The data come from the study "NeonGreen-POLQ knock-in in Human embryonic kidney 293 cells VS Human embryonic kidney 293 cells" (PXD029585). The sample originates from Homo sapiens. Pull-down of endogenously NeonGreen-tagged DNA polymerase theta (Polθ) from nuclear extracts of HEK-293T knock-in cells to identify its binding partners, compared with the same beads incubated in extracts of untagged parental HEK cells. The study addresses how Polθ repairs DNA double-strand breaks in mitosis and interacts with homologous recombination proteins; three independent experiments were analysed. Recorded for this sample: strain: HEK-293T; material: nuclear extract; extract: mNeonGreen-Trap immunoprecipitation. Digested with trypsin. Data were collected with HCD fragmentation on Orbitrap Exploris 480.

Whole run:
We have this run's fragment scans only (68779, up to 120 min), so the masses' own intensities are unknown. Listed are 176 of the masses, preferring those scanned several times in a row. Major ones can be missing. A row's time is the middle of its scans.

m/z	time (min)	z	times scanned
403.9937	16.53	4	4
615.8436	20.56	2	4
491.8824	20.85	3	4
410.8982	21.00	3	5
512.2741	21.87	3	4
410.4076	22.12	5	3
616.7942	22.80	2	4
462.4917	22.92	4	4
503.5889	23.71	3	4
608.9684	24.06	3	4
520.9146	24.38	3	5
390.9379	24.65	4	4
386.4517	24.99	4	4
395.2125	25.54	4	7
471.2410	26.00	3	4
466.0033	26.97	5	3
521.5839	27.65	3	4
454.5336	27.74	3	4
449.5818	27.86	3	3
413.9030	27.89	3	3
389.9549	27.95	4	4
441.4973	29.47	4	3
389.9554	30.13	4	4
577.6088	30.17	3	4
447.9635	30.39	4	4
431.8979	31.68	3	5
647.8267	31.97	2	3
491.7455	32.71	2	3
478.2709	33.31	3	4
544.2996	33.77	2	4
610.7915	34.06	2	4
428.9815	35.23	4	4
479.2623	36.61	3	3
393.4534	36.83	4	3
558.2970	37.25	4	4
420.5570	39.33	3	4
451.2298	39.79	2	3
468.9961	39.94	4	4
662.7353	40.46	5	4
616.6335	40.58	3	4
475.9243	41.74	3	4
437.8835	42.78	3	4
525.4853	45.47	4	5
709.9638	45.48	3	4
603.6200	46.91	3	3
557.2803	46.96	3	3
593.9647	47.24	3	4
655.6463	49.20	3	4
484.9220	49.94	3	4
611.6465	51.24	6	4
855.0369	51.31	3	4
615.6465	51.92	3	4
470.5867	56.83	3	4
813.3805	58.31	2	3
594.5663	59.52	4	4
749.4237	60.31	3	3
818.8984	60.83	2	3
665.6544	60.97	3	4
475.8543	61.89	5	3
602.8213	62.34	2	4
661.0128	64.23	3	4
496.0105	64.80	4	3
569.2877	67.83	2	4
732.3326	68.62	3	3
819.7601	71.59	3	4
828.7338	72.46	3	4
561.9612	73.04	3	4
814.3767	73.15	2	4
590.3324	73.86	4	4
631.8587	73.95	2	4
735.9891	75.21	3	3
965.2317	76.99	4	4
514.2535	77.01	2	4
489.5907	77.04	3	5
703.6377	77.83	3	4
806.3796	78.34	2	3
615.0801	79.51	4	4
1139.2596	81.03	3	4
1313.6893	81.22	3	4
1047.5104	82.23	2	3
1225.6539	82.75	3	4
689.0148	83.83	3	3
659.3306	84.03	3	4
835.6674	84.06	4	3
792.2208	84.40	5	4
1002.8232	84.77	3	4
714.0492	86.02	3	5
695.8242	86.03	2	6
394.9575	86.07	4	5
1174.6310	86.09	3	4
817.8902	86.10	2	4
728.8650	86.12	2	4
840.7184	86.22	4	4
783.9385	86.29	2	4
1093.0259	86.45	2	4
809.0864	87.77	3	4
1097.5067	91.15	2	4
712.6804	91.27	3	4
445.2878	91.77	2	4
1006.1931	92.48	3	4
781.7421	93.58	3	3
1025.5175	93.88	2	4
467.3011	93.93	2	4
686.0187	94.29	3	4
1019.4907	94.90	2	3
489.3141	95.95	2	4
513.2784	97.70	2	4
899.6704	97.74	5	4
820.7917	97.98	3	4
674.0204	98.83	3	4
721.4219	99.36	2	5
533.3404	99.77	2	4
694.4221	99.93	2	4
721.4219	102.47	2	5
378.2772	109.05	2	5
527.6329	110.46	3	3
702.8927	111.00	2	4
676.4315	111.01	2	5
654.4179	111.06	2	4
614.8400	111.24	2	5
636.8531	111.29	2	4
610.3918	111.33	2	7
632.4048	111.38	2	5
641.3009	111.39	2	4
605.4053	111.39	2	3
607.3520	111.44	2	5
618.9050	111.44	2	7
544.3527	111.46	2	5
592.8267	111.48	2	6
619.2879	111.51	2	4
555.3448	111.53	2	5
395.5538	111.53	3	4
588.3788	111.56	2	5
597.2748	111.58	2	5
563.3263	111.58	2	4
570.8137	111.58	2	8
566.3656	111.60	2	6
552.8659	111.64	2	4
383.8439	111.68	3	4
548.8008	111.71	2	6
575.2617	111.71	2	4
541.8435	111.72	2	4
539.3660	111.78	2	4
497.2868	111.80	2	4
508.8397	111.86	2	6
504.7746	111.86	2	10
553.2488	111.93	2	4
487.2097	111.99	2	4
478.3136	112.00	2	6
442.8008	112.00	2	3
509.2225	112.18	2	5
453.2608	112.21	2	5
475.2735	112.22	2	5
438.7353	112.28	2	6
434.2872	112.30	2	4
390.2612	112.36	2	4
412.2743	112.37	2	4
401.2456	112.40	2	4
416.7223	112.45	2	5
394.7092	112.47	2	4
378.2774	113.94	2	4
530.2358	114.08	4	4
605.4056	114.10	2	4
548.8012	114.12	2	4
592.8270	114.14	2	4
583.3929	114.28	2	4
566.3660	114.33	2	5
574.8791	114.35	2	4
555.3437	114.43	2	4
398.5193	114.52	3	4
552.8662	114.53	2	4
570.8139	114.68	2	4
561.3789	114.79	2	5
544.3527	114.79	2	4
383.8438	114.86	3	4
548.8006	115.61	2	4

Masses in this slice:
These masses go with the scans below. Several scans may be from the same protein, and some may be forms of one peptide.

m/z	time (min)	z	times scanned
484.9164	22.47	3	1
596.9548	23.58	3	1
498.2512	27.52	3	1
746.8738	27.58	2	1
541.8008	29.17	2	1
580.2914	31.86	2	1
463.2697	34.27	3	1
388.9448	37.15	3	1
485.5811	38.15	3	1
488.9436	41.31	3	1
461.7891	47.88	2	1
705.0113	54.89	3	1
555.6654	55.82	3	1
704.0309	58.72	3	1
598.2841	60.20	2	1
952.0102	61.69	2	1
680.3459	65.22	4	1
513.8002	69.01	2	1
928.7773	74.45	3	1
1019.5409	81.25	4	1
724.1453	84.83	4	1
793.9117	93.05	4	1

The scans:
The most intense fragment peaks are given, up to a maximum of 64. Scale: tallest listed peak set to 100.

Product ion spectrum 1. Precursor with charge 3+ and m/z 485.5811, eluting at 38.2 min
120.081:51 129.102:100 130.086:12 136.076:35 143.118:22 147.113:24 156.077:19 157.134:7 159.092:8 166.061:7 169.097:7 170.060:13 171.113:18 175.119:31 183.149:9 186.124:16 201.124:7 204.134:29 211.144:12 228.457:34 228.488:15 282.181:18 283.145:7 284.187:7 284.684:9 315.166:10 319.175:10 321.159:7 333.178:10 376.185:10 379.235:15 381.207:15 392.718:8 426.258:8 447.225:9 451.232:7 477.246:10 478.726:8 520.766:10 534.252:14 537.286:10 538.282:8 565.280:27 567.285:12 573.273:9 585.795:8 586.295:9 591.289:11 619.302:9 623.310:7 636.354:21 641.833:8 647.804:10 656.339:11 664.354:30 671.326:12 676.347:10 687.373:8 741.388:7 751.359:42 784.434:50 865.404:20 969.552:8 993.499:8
Fragment matches: 147.113 y1+; 204.134 y2+; 333.178 y3+; 567.285 y5+; 751.359 y7+; 376.185 y7++; 865.404 y8+; 993.499 y9+; 671.326 y13++; 171.113 b2+; 315.166 b4+; 129.102 y1-H2O+; 130.086 y1-NH3+; 186.124 y2-H2O+; 143.118 a2+; 477.246 int. SFKN; 120.081 Imm-F
Putative peptide: IGGSFKNPSSFEGK - confident

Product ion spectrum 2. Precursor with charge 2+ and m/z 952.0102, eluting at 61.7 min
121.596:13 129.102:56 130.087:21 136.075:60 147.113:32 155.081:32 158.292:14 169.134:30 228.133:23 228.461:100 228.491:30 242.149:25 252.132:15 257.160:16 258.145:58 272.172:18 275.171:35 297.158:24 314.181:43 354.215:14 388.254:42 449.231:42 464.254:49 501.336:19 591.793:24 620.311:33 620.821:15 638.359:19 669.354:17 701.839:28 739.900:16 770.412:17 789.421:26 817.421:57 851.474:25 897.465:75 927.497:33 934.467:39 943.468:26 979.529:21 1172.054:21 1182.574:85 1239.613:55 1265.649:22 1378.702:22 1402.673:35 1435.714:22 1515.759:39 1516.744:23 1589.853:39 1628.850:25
Fragment matches: 147.113 y1+; 275.171 y2+; 388.254 y3+; 501.336 y4+; 1265.649 y10+; 314.181 b3+; 638.359 b6+; 851.474 b8+; 979.529 b9+; 1239.613 b11+; 620.311 b11++; 1402.673 b12+; 701.839 b12++; 1515.759 b13+; 1628.850 b14+; 129.102 y1-H2O+; 130.087 y1-NH3+; 257.160 y2-H2O+; 258.145 y2-NH3+; 297.158 b3-NH3+; 228.133 int. NL; 242.149 int. LQ; 136.075 Imm-Y
Putative peptide: KGQPNLNVQMEYLLQK - confident

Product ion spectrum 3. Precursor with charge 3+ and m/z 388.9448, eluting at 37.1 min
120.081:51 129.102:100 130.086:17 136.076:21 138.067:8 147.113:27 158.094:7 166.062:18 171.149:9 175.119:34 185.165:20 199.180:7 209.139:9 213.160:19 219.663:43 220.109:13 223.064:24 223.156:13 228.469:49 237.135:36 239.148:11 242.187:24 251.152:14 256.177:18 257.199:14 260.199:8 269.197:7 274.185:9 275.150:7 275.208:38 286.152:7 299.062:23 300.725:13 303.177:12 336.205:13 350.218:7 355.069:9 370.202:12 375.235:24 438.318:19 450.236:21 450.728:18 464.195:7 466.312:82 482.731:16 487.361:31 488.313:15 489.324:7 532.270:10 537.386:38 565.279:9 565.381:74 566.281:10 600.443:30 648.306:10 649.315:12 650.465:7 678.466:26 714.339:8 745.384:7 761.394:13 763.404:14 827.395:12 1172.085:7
Fragment matches: 147.113 y1+; 275.208 y2+; 487.361 y4+; 600.443 y5+; 300.725 y5++; 256.177 b2+; 466.312 b4+; 565.381 b5+; 678.466 b6+; 129.102 y1-H2O+; 130.086 y1-NH3+; 257.199 y2-H2O+; 239.148 b2-NH3+; 120.081 b2-NH3++; 336.205 b3-NH3+; 274.185 b5-H2O++; 438.318 a4+; 537.386 a5+
Putative peptide: VRPLVLVIKK - confident

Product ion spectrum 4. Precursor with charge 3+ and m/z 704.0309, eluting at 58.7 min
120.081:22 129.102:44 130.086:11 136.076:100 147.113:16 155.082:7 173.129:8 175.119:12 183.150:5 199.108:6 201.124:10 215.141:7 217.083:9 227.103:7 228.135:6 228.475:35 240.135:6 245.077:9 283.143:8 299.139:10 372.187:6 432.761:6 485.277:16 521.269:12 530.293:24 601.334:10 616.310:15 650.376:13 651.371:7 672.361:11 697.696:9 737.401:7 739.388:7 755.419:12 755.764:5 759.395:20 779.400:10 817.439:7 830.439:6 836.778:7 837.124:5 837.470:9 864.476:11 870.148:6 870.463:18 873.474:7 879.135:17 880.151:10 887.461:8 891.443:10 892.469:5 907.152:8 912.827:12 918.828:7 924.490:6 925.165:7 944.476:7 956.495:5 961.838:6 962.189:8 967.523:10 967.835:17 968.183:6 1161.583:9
Fragment matches: 147.113 y1+; 530.293 y6+; 601.334 y7+; 672.361 y8+; 759.395 y9+; 830.439 y10+; 887.461 y11+; 944.476 y12+; 521.269 y13++; 201.124 b2+; 129.102 y1-H2O+; 130.086 y1-NH3+; 173.129 a2+
Putative peptide: ISASGPESLLGGPGGASAAPAAGSK - probable

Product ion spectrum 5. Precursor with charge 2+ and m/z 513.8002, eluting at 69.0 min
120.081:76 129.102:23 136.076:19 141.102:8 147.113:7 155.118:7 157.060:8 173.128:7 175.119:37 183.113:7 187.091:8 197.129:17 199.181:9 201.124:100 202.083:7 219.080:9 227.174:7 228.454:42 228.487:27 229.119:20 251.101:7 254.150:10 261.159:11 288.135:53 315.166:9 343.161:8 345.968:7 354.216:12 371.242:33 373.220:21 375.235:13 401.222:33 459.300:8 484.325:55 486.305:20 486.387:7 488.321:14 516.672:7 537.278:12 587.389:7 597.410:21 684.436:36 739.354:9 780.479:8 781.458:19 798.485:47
Fragment matches: 175.119 y1+; 371.242 y3+; 484.325 y4+; 597.410 y5+; 684.436 y6+; 798.485 y7+; 229.119 b2+; 343.161 b3+; 354.216 y3-NH3+; 780.479 y7-H2O+; 781.458 y7-NH3+; 201.124 a2+; 315.166 a3+; 197.129 int. PV; 199.181 int. IL-CO; 202.083 int. NS; 227.174 int. IL
Putative peptide: DLNSILPVR - confident

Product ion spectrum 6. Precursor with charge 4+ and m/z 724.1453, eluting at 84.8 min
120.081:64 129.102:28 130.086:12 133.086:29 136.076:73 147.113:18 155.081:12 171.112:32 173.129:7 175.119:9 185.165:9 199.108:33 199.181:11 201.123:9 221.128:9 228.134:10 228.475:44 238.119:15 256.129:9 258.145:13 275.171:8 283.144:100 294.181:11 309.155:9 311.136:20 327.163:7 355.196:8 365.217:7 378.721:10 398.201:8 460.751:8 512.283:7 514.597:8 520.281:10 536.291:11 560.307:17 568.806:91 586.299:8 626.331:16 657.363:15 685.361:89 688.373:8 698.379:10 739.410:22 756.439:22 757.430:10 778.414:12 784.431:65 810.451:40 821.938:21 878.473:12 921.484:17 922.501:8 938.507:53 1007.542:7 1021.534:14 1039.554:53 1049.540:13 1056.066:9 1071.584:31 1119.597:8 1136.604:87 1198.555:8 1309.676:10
Fragment matches: 147.113 y1+; 275.171 y2+; 1071.584 y9+; 536.291 y9++; 1309.676 y11+; 778.414 y13++; 821.938 y14++; 878.473 y15++; 685.361 b7+; 784.431 b8+; 938.507 b10+; 1039.554 b11+; 520.281 b11++; 130.086 y1-NH3+; 258.145 y2-NH3+; 921.484 b10-NH3+; 460.751 b10-H2O++; 1021.534 b11-H2O+; 129.102 a2+; 657.363 a7+; 756.439 a8+; 238.119 int. PGT-H2O; 256.129 int. PGT; 355.196 int. VPGT; 120.081 Imm-F
Putative peptide: VGRVGSEVPGTVISFVTHPWDVSLVQK - probable

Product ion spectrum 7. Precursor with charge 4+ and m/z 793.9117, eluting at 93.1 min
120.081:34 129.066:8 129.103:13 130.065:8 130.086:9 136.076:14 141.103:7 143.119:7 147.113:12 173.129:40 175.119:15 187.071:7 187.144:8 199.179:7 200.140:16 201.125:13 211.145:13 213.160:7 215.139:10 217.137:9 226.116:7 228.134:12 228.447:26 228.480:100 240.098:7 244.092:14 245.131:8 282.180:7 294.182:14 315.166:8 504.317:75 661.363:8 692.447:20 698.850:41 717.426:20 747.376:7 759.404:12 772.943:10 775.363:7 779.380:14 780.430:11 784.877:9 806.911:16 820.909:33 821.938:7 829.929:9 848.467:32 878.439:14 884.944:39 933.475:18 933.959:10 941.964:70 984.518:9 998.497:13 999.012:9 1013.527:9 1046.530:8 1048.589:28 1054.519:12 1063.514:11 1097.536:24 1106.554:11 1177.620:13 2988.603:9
Fragment matches: 147.113 y1+; 294.182 y2+; 504.317 y4+; 717.426 y6+; 848.467 y7+; 1048.589 y9+; 1177.620 y10+; 201.125 b2+; 315.166 b3+; 698.850 b12++; 747.376 b13++; 820.909 b14++; 884.944 b15++; 941.964 b16++; 998.497 b17++; 1106.554 b19++; 129.103 y1-H2O+; 130.086 y1-NH3+; 1054.519 b18-NH3++; 1097.536 b19-H2O++; 173.129 a2+; 200.140 int. IN-CO; 211.145 int. PL; 213.160 int. IV; 217.137 int. LM-CO; 228.134 int. IN; 244.092 int. EN; 245.131 int. LM; 120.081 Imm-F
Putative peptide: SINIVEHRENFGPFQNLESLMNVPLFK - confident

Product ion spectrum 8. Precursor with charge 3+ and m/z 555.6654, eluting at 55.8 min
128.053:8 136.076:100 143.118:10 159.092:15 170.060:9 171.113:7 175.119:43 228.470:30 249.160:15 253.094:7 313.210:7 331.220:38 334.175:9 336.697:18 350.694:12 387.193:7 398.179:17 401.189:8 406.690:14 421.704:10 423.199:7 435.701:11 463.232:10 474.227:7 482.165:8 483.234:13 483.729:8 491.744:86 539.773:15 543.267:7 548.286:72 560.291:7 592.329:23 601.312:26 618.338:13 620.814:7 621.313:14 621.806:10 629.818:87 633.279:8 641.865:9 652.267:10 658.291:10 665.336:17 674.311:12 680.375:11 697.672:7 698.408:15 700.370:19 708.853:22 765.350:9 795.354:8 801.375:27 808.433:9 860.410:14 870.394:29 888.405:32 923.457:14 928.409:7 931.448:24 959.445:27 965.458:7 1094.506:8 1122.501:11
Fragment matches: 175.119 y1+; 592.329 y10++; 641.865 y11++; 698.408 y12++; 171.113 b2+; 143.118 a2+
Putative peptide: GLVLVPSRELAQQVR - probable

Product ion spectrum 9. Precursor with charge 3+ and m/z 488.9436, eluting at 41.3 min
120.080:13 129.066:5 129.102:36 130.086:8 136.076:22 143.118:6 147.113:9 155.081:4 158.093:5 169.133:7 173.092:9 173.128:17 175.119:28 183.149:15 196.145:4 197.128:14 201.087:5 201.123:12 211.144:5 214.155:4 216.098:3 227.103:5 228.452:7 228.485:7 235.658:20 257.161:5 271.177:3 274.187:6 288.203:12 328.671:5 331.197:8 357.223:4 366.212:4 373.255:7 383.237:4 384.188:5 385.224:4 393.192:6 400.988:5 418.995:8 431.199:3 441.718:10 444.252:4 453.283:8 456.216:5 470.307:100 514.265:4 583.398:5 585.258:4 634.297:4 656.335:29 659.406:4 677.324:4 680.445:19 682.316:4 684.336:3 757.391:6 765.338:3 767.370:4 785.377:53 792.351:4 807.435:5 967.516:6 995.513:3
Fragment matches: 175.119 y1+; 274.187 y2+; 373.255 y3+; 470.307 y4+; 235.658 y4++; 680.445 y6+; 201.123 b2+; 357.223 b3+; 444.252 b4+; 656.335 b6+; 328.671 b6++; 785.377 b7+; 393.192 b7++; 441.718 b8++; 995.513 b9+; 158.093 y1-NH3+; 257.161 y2-NH3+; 453.283 y4-NH3+; 767.370 b7-H2O+; 384.188 b7-H2O++; 173.128 a2+; 967.516 a9+; 169.133 int. PV-CO; 183.149 int. PL-CO; 197.128 int. PV; 211.144 int. PL; 227.103 int. EP; 456.216 int. RSPD
Putative peptide: TVRSPDEPLPVVR - confident

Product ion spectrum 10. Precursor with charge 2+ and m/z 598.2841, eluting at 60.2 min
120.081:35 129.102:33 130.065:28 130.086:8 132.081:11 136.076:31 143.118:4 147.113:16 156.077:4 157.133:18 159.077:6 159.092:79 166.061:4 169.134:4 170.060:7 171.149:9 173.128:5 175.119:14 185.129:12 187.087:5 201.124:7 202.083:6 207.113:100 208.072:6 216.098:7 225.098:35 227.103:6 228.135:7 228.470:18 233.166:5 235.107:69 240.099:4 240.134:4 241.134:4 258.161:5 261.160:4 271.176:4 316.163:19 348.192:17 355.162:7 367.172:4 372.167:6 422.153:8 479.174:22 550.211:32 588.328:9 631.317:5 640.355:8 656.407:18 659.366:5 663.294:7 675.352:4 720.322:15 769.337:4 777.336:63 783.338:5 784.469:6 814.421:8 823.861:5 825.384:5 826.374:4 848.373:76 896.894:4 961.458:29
Fragment matches: 175.119 y1+; 720.322 y6+; 848.373 y7+; 961.458 y8+; 235.107 b2+; 348.192 b3+; 207.113 a2+; 120.081 Imm-F
Putative peptide: FSLQEAETDR - possible

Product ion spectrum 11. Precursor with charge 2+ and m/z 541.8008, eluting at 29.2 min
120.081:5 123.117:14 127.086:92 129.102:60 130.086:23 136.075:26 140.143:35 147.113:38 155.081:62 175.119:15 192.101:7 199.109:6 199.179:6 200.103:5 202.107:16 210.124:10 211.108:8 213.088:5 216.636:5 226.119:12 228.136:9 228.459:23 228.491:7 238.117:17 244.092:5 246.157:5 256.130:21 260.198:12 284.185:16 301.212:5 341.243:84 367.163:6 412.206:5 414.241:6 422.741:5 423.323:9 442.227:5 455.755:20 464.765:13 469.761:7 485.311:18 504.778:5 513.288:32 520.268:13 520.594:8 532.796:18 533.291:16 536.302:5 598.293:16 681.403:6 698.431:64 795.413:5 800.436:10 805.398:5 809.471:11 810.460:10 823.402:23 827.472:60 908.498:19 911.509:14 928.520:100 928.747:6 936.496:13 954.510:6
Fragment matches: 147.113 y1+; 260.198 y2+; 485.311 y4+; 698.431 y6+; 827.472 y7+; 414.241 y7++; 928.520 y8+; 464.765 y8++; 513.288 y9++; 155.081 b2+; 256.130 b3+; 598.293 b6+; 823.402 b8+; 412.206 b8++; 936.496 b9+; 129.102 y1-H2O+; 130.086 y1-NH3+; 681.403 y6-NH3+; 809.471 y7-H2O+; 455.755 y8-H2O++; 504.778 y9-NH3++; 238.117 b3-H2O+; 367.163 b4-H2O+; 805.398 b8-H2O+; 127.086 a2+; 228.136 a3+; 795.413 a8+; 908.498 a9+; 532.796 precursor-H2O++; 533.291 precursor-NH3++; 199.109 int. PT; 226.119 int. PQ
Putative peptide: GPTEGRPQLK - confident

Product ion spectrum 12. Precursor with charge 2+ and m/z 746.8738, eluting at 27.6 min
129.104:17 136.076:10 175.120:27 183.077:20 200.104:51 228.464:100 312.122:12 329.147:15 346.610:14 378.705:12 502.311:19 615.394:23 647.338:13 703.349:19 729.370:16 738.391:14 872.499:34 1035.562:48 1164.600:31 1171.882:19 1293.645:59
Fragment matches: 175.120 y1+; 502.311 y4+; 615.394 y5+; 872.499 y7+; 1035.562 y8+; 1164.600 y9+; 1293.645 y10+; 200.104 b2+; 329.147 b3+; 183.077 b2-NH3+; 312.122 b3-NH3+; 136.076 Imm-Y
Putative peptide: AQEEYEQIQAKR - confident

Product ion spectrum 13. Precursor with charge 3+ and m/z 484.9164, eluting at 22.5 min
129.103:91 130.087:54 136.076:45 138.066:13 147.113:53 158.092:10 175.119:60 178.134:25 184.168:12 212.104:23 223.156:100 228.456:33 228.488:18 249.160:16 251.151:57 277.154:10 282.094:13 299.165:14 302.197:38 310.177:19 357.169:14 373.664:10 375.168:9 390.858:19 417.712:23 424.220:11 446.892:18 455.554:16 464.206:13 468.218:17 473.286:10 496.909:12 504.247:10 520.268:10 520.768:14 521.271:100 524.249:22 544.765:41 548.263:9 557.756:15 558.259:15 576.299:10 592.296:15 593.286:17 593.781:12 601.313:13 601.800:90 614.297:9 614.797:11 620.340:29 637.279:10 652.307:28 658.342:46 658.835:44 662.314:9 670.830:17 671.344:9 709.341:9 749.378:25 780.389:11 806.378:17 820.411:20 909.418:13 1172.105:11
Fragment matches: 175.119 y1+; 299.165 y4++; 520.268 y8++; 601.800 y9++; 658.342 y10++; 251.151 b2+; 158.092 y1-NH3+; 709.341 y5-NH3+; 909.418 y7-NH3+; 593.286 y9-NH3++; 223.156 a2+; 136.076 Imm-Y; 520.768 y8++ iso1
Putative peptide: HLYLAEEERHR - confident

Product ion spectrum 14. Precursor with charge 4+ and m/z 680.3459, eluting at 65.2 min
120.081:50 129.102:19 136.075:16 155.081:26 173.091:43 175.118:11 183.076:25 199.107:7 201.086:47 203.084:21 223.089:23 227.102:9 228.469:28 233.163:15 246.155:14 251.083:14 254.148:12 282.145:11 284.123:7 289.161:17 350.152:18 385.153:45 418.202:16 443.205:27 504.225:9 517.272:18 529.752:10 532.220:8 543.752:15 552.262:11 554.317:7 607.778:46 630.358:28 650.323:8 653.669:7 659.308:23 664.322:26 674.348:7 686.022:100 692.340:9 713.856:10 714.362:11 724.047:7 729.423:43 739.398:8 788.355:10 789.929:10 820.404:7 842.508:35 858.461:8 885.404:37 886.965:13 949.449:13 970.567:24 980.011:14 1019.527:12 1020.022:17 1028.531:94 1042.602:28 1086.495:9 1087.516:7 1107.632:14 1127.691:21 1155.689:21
Fragment matches: 175.118 y1+; 289.161 y3+; 418.202 y4+; 517.272 y5+; 630.358 y6+; 729.423 y7+; 842.508 y8+; 970.567 y9+; 1107.632 y10+; 554.317 y10++; 739.398 y13++; 789.929 y14++; 858.461 y15++; 886.965 y16++; 980.011 y18++; 653.669 y18+++; 1028.531 y19++; 686.022 y19+++; 201.086 b2+; 674.348 y12-NH3++; 1019.527 y19-H2O++; 1020.022 y19-NH3++; 183.076 b2-H2O+; 282.145 b3-H2O+; 385.153 b4-H2O+; 532.220 b5-H2O+; 173.091 a2+; 155.081 int. PG; 203.084 int. VC; 223.089 int. CF-CO; 251.083 int. CF; 284.123 int. PGE; 350.152 int. VCF; 120.081 Imm-F
Putative peptide: EAVCFIPGEGHTLQEHQIVLVEGGR - confident
Probably co-isolated: FTSLRPLLGGIPESGGPDAR, 3+, precursor 680.70. Ions: 246.155 y2+; 659.308 y7+; 788.355 y8+; 885.404 y9+; 1042.602 b10+; 1155.689 b11+

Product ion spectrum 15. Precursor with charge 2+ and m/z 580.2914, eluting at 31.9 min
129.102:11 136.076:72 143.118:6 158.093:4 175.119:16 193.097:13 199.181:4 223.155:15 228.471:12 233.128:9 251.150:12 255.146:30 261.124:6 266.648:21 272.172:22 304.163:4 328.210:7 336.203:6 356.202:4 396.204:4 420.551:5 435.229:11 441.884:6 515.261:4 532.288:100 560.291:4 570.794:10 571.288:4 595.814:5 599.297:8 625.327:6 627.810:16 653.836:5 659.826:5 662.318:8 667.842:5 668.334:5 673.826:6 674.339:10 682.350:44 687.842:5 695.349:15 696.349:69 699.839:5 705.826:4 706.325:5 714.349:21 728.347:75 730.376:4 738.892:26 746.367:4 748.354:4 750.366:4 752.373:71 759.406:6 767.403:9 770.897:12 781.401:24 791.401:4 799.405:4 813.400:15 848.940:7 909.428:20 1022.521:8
Fragment matches: 175.119 y1+; 304.163 y2+; 746.367 y6+; 909.428 y7+; 1022.521 y8+; 251.150 b2+; 158.093 y1-NH3+; 728.347 y6-H2O+; 396.204 b3-H2O+; 255.146 b4-H2O++; 223.155 a2+; 571.288 precursor-H2O++; 136.076 Imm-Y
Putative peptide: HLYLAEEER - confident

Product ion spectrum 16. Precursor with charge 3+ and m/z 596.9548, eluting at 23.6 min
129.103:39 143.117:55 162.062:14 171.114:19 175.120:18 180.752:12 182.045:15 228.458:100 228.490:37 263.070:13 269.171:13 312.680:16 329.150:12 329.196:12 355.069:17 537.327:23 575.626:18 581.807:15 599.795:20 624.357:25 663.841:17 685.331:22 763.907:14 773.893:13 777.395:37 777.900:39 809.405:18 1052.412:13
Fragment matches: 537.327 y4+; 269.171 y4++; 624.357 y5+; 312.680 y5++; 599.795 y11++; 663.841 y12++; 763.907 y14++; 263.070 b2+; 1052.412 b10+; 129.103 y1-H2O+; 575.626 precursor-CH4SO+++
Putative peptide: DM(+15.99)SLKDSGSDLSHRPK - probable

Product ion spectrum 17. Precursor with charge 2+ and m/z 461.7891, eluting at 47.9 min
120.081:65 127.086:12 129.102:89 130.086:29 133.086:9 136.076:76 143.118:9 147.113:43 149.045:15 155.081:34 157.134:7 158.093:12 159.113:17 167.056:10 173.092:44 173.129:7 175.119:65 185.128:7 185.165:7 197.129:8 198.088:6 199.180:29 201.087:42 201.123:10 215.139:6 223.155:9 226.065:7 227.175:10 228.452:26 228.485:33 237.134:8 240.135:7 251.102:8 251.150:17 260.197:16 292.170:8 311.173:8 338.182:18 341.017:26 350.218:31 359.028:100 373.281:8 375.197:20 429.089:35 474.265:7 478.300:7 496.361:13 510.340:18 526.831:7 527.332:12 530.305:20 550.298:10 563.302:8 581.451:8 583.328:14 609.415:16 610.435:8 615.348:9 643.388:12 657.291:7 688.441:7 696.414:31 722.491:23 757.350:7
Fragment matches: 147.113 y1+; 260.197 y2+; 373.281 y3+; 510.340 y4+; 722.491 y6+; 201.087 b2+; 550.298 b5+; 129.102 y1-H2O+; 130.086 y1-NH3+; 173.092 a2+
Putative peptide: AELVHILK - confident

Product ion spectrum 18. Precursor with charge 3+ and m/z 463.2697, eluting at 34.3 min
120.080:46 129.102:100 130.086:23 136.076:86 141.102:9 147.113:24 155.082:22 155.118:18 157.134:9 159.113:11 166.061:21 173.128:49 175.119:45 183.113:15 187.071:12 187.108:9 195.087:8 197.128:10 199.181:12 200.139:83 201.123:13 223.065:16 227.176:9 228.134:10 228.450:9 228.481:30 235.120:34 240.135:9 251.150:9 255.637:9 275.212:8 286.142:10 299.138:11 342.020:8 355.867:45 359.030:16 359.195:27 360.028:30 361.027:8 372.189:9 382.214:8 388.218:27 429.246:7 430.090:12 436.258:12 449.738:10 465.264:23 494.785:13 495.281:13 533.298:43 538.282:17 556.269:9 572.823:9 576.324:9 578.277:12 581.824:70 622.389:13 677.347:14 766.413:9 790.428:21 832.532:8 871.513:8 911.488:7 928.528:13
Fragment matches: 147.113 y1+; 275.212 y2+; 622.389 y5+; 832.532 y7+; 372.189 b3+; 235.120 b4++; 556.269 b5+; 766.413 b7+; 129.102 y1-H2O+; 130.086 y1-NH3+; 240.135 b2-H2O+; 120.080 Imm-F
Putative peptide: KENPSPLFSIKK - probable

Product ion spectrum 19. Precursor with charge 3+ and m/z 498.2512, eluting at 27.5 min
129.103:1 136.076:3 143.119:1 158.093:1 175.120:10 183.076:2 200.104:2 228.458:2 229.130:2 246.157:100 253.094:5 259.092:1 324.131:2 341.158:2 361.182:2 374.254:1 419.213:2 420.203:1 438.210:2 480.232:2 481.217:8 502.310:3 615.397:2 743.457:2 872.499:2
The same neutral mass as scan 12, in a different charge state and at about the same time. Shared peaks include scan 12's b2+, y1+, y4+, y5+ and y7+.
Fragment matches: 175.120 y1+; 374.254 y3+; 502.310 y4+; 615.397 y5+; 743.457 y6+; 872.499 y7+; 200.104 b2+; 158.093 y1-NH3+; 183.076 b2-NH3+; 136.076 Imm-Y
Putative peptide: AQEEYEQIQAKR - confident

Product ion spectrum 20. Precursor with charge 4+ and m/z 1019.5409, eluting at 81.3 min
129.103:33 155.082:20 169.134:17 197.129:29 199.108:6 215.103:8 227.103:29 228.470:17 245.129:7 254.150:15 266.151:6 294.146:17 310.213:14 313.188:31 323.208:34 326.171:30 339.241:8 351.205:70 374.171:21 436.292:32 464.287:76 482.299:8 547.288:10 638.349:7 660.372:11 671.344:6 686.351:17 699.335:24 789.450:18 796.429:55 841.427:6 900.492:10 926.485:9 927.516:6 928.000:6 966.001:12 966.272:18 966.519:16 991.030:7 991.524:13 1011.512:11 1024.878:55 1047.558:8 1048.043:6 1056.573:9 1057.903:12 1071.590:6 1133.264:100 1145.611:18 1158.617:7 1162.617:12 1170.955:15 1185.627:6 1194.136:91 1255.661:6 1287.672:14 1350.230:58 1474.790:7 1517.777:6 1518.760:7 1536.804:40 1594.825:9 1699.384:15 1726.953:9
Fragment matches: 638.349 y5+; 1594.825 y13+; 841.427 y14++; 926.485 y16++; 1047.558 y18++; 1145.611 y20++; 1194.136 y21++; 796.429 y21+++; 1350.230 y24++; 900.492 y24+++; 1536.804 y27++; 1024.878 y27+++; 1057.903 y28+++; 1699.384 y30++; 1133.264 y30+++; 1170.955 y31+++; 1287.672 y35+++; 215.103 b2+; 991.524 b19++; 129.103 y1-H2O+; 1185.627 y21-NH3++; 294.146 b3-H2O+; 547.288 b6-H2O+; 660.372 b7-H2O+; 155.082 int. PG; 169.134 int. PV-CO; 197.129 int. PV; 199.108 int. TP; 227.103 int. PE; 245.129 int. PF; 254.150 int. GPV; 310.213 int. PVI; 313.188 int. PSK; 323.208 int. KPP; 326.171 int. PEV; 351.205 int. PGPV; 374.171 int. PFE; 464.287 int. PGPVI; 686.351 int. PFEPSK; 699.335 int. PEVPFE
Putative peptide: (+42.01)-ATPGPVIPEVPFEPSKPPVIEGLSPTVYRNPESFKEK - probable

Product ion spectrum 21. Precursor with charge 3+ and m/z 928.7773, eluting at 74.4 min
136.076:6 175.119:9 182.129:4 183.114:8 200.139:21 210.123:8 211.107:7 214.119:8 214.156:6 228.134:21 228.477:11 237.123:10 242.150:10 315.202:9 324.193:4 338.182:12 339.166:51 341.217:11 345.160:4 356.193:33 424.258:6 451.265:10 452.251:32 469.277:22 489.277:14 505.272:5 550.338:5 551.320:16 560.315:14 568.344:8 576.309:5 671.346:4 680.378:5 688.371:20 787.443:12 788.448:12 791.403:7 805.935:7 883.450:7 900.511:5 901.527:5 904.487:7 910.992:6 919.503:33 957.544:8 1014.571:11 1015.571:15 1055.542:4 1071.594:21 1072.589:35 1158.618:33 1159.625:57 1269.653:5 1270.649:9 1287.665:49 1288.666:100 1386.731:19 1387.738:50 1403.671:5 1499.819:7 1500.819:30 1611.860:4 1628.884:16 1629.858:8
Fragment matches: 175.119 y1+; 505.272 y5+; 576.309 y6+; 791.403 y8+; 904.487 y9+; 1403.671 y14+; 214.119 b3+; 345.160 b4+; 136.076 Imm-Y
Putative peptide: AAAMLPTVGEGYGYGPESELSQASAATR - probable

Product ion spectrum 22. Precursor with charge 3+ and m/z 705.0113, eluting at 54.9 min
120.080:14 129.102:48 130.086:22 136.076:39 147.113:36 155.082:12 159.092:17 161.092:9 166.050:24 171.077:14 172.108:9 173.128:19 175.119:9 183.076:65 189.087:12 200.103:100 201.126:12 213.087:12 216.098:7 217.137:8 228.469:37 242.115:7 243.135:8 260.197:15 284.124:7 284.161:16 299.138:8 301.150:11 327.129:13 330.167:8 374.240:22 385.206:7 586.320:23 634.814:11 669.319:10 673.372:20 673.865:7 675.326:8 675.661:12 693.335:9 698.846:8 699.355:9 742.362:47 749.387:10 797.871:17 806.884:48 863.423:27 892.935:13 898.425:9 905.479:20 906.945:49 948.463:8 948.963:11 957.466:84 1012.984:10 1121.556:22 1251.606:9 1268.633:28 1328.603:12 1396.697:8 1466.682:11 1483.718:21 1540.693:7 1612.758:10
Fragment matches: 147.113 y1+; 260.197 y2+; 374.240 y3+; 586.320 y5+; 749.387 y6+; 905.479 y7+; 1121.556 y9+; 1268.633 y10+; 634.814 y10++; 1396.697 y11+; 698.846 y11++; 1483.718 y12+; 742.362 y12++; 1612.758 y13+; 806.884 y13++; 863.423 y14++; 906.945 y15++; 957.466 y16++; 200.103 b2+; 301.150 b3+; 129.102 y1-H2O+; 130.086 y1-NH3+; 1251.606 y10-NH3+; 1466.682 y12-NH3+; 797.871 y13-H2O++; 898.425 y15-NH3++; 948.463 y16-H2O++; 1012.984 y17-NH3++; 183.076 b2-NH3+; 284.124 b3-NH3+; 172.108 a2+; 161.092 int. TS-CO; 171.077 int. TS-H2O; 189.087 int. TS; 213.087 int. PD; 216.098 int. SQ; 243.135 int. LE; 327.129 int. PDN; 330.167 int. SLE; 120.080 Imm-F; 136.076 Imm-Y; 948.963 y16-H2O++ iso1
Putative peptide: AQTSLESQFTDRYPDNLK - confident

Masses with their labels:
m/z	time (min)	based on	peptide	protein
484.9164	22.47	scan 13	HLYLAEEERHR	CCDC59
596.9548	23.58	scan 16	DM(+15.99)SLKDSGSDLSHRPK	KAT7
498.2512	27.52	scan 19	AQEEYEQIQAKR	CCDC59
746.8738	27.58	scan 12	AQEEYEQIQAKR	CCDC59
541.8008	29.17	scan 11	GPTEGRPQLK	MRPS12
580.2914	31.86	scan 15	HLYLAEEER	CCDC59
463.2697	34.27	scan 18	KENPSPLFSIKK	PHRF1
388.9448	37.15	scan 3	VRPLVLVIKK	TENT2
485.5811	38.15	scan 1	IGGSFKNPSSFEGK	SC5D
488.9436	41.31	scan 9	TVRSPDEPLPVVR	DDX28
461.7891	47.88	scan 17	AELVHILK	DDX28
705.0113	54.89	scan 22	AQTSLESQFTDRYPDNLK	CCDC59
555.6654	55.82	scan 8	GLVLVPSRELAQQVR	DDX28
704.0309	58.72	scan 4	ISASGPESLLGGPGGASAAPAAGSK	LEMD3
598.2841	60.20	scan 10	FSLQEAETDR (only a guess)	FAT4, if the peptide is right
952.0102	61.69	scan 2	KGQPNLNVQMEYLLQK	CCDC59
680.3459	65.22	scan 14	EAVCFIPGEGHTLQEHQIVLVEGGR	MRPS12
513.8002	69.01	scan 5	DLNSILPVR	TENT2
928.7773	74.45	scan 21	AAAMLPTVGEGYGYGPESELSQASAATR	RBM4B
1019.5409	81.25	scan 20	(+42.01)-ATPGPVIPEVPFEPSKPPVIEGLSPTVYRNPESFKEK	HIGD2A
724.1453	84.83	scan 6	VGRVGSEVPGTVISFVTHPWDVSLVQK	DDX28
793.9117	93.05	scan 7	SINIVEHRENFGPFQNLESLMNVPLFK	TEFM

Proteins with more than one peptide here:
- Scans 2, 12, 13, 15, 19 and 22: 5 peptides of Thyroid transcription factor 1-associated protein 26 (CCDC59, Q9P031). These scans cover residues 77-105, 172-183 and 221-236 of its 241 residues.
- Scans 3 and 5: 2 peptides of Poly(A) RNA polymerase GLD2 (TENT2, Q6PIY7). These scans cover residues 304-313 and 470-478 of its 484 residues.
- Scans 6, 8, 9 and 17: 4 peptides of Probable ATP-dependent RNA helicase DDX28 (DDX28, Q9NUL7). These scans cover residues 25-37, 206-220, 379-386 and 488-514 of its 540 residues.
- Scans 11 and 14: 2 peptides of Small ribosomal subunit protein uS12m (MRPS12, O15235). These scans cover residues 50-59 and 90-114 of its 138 residues.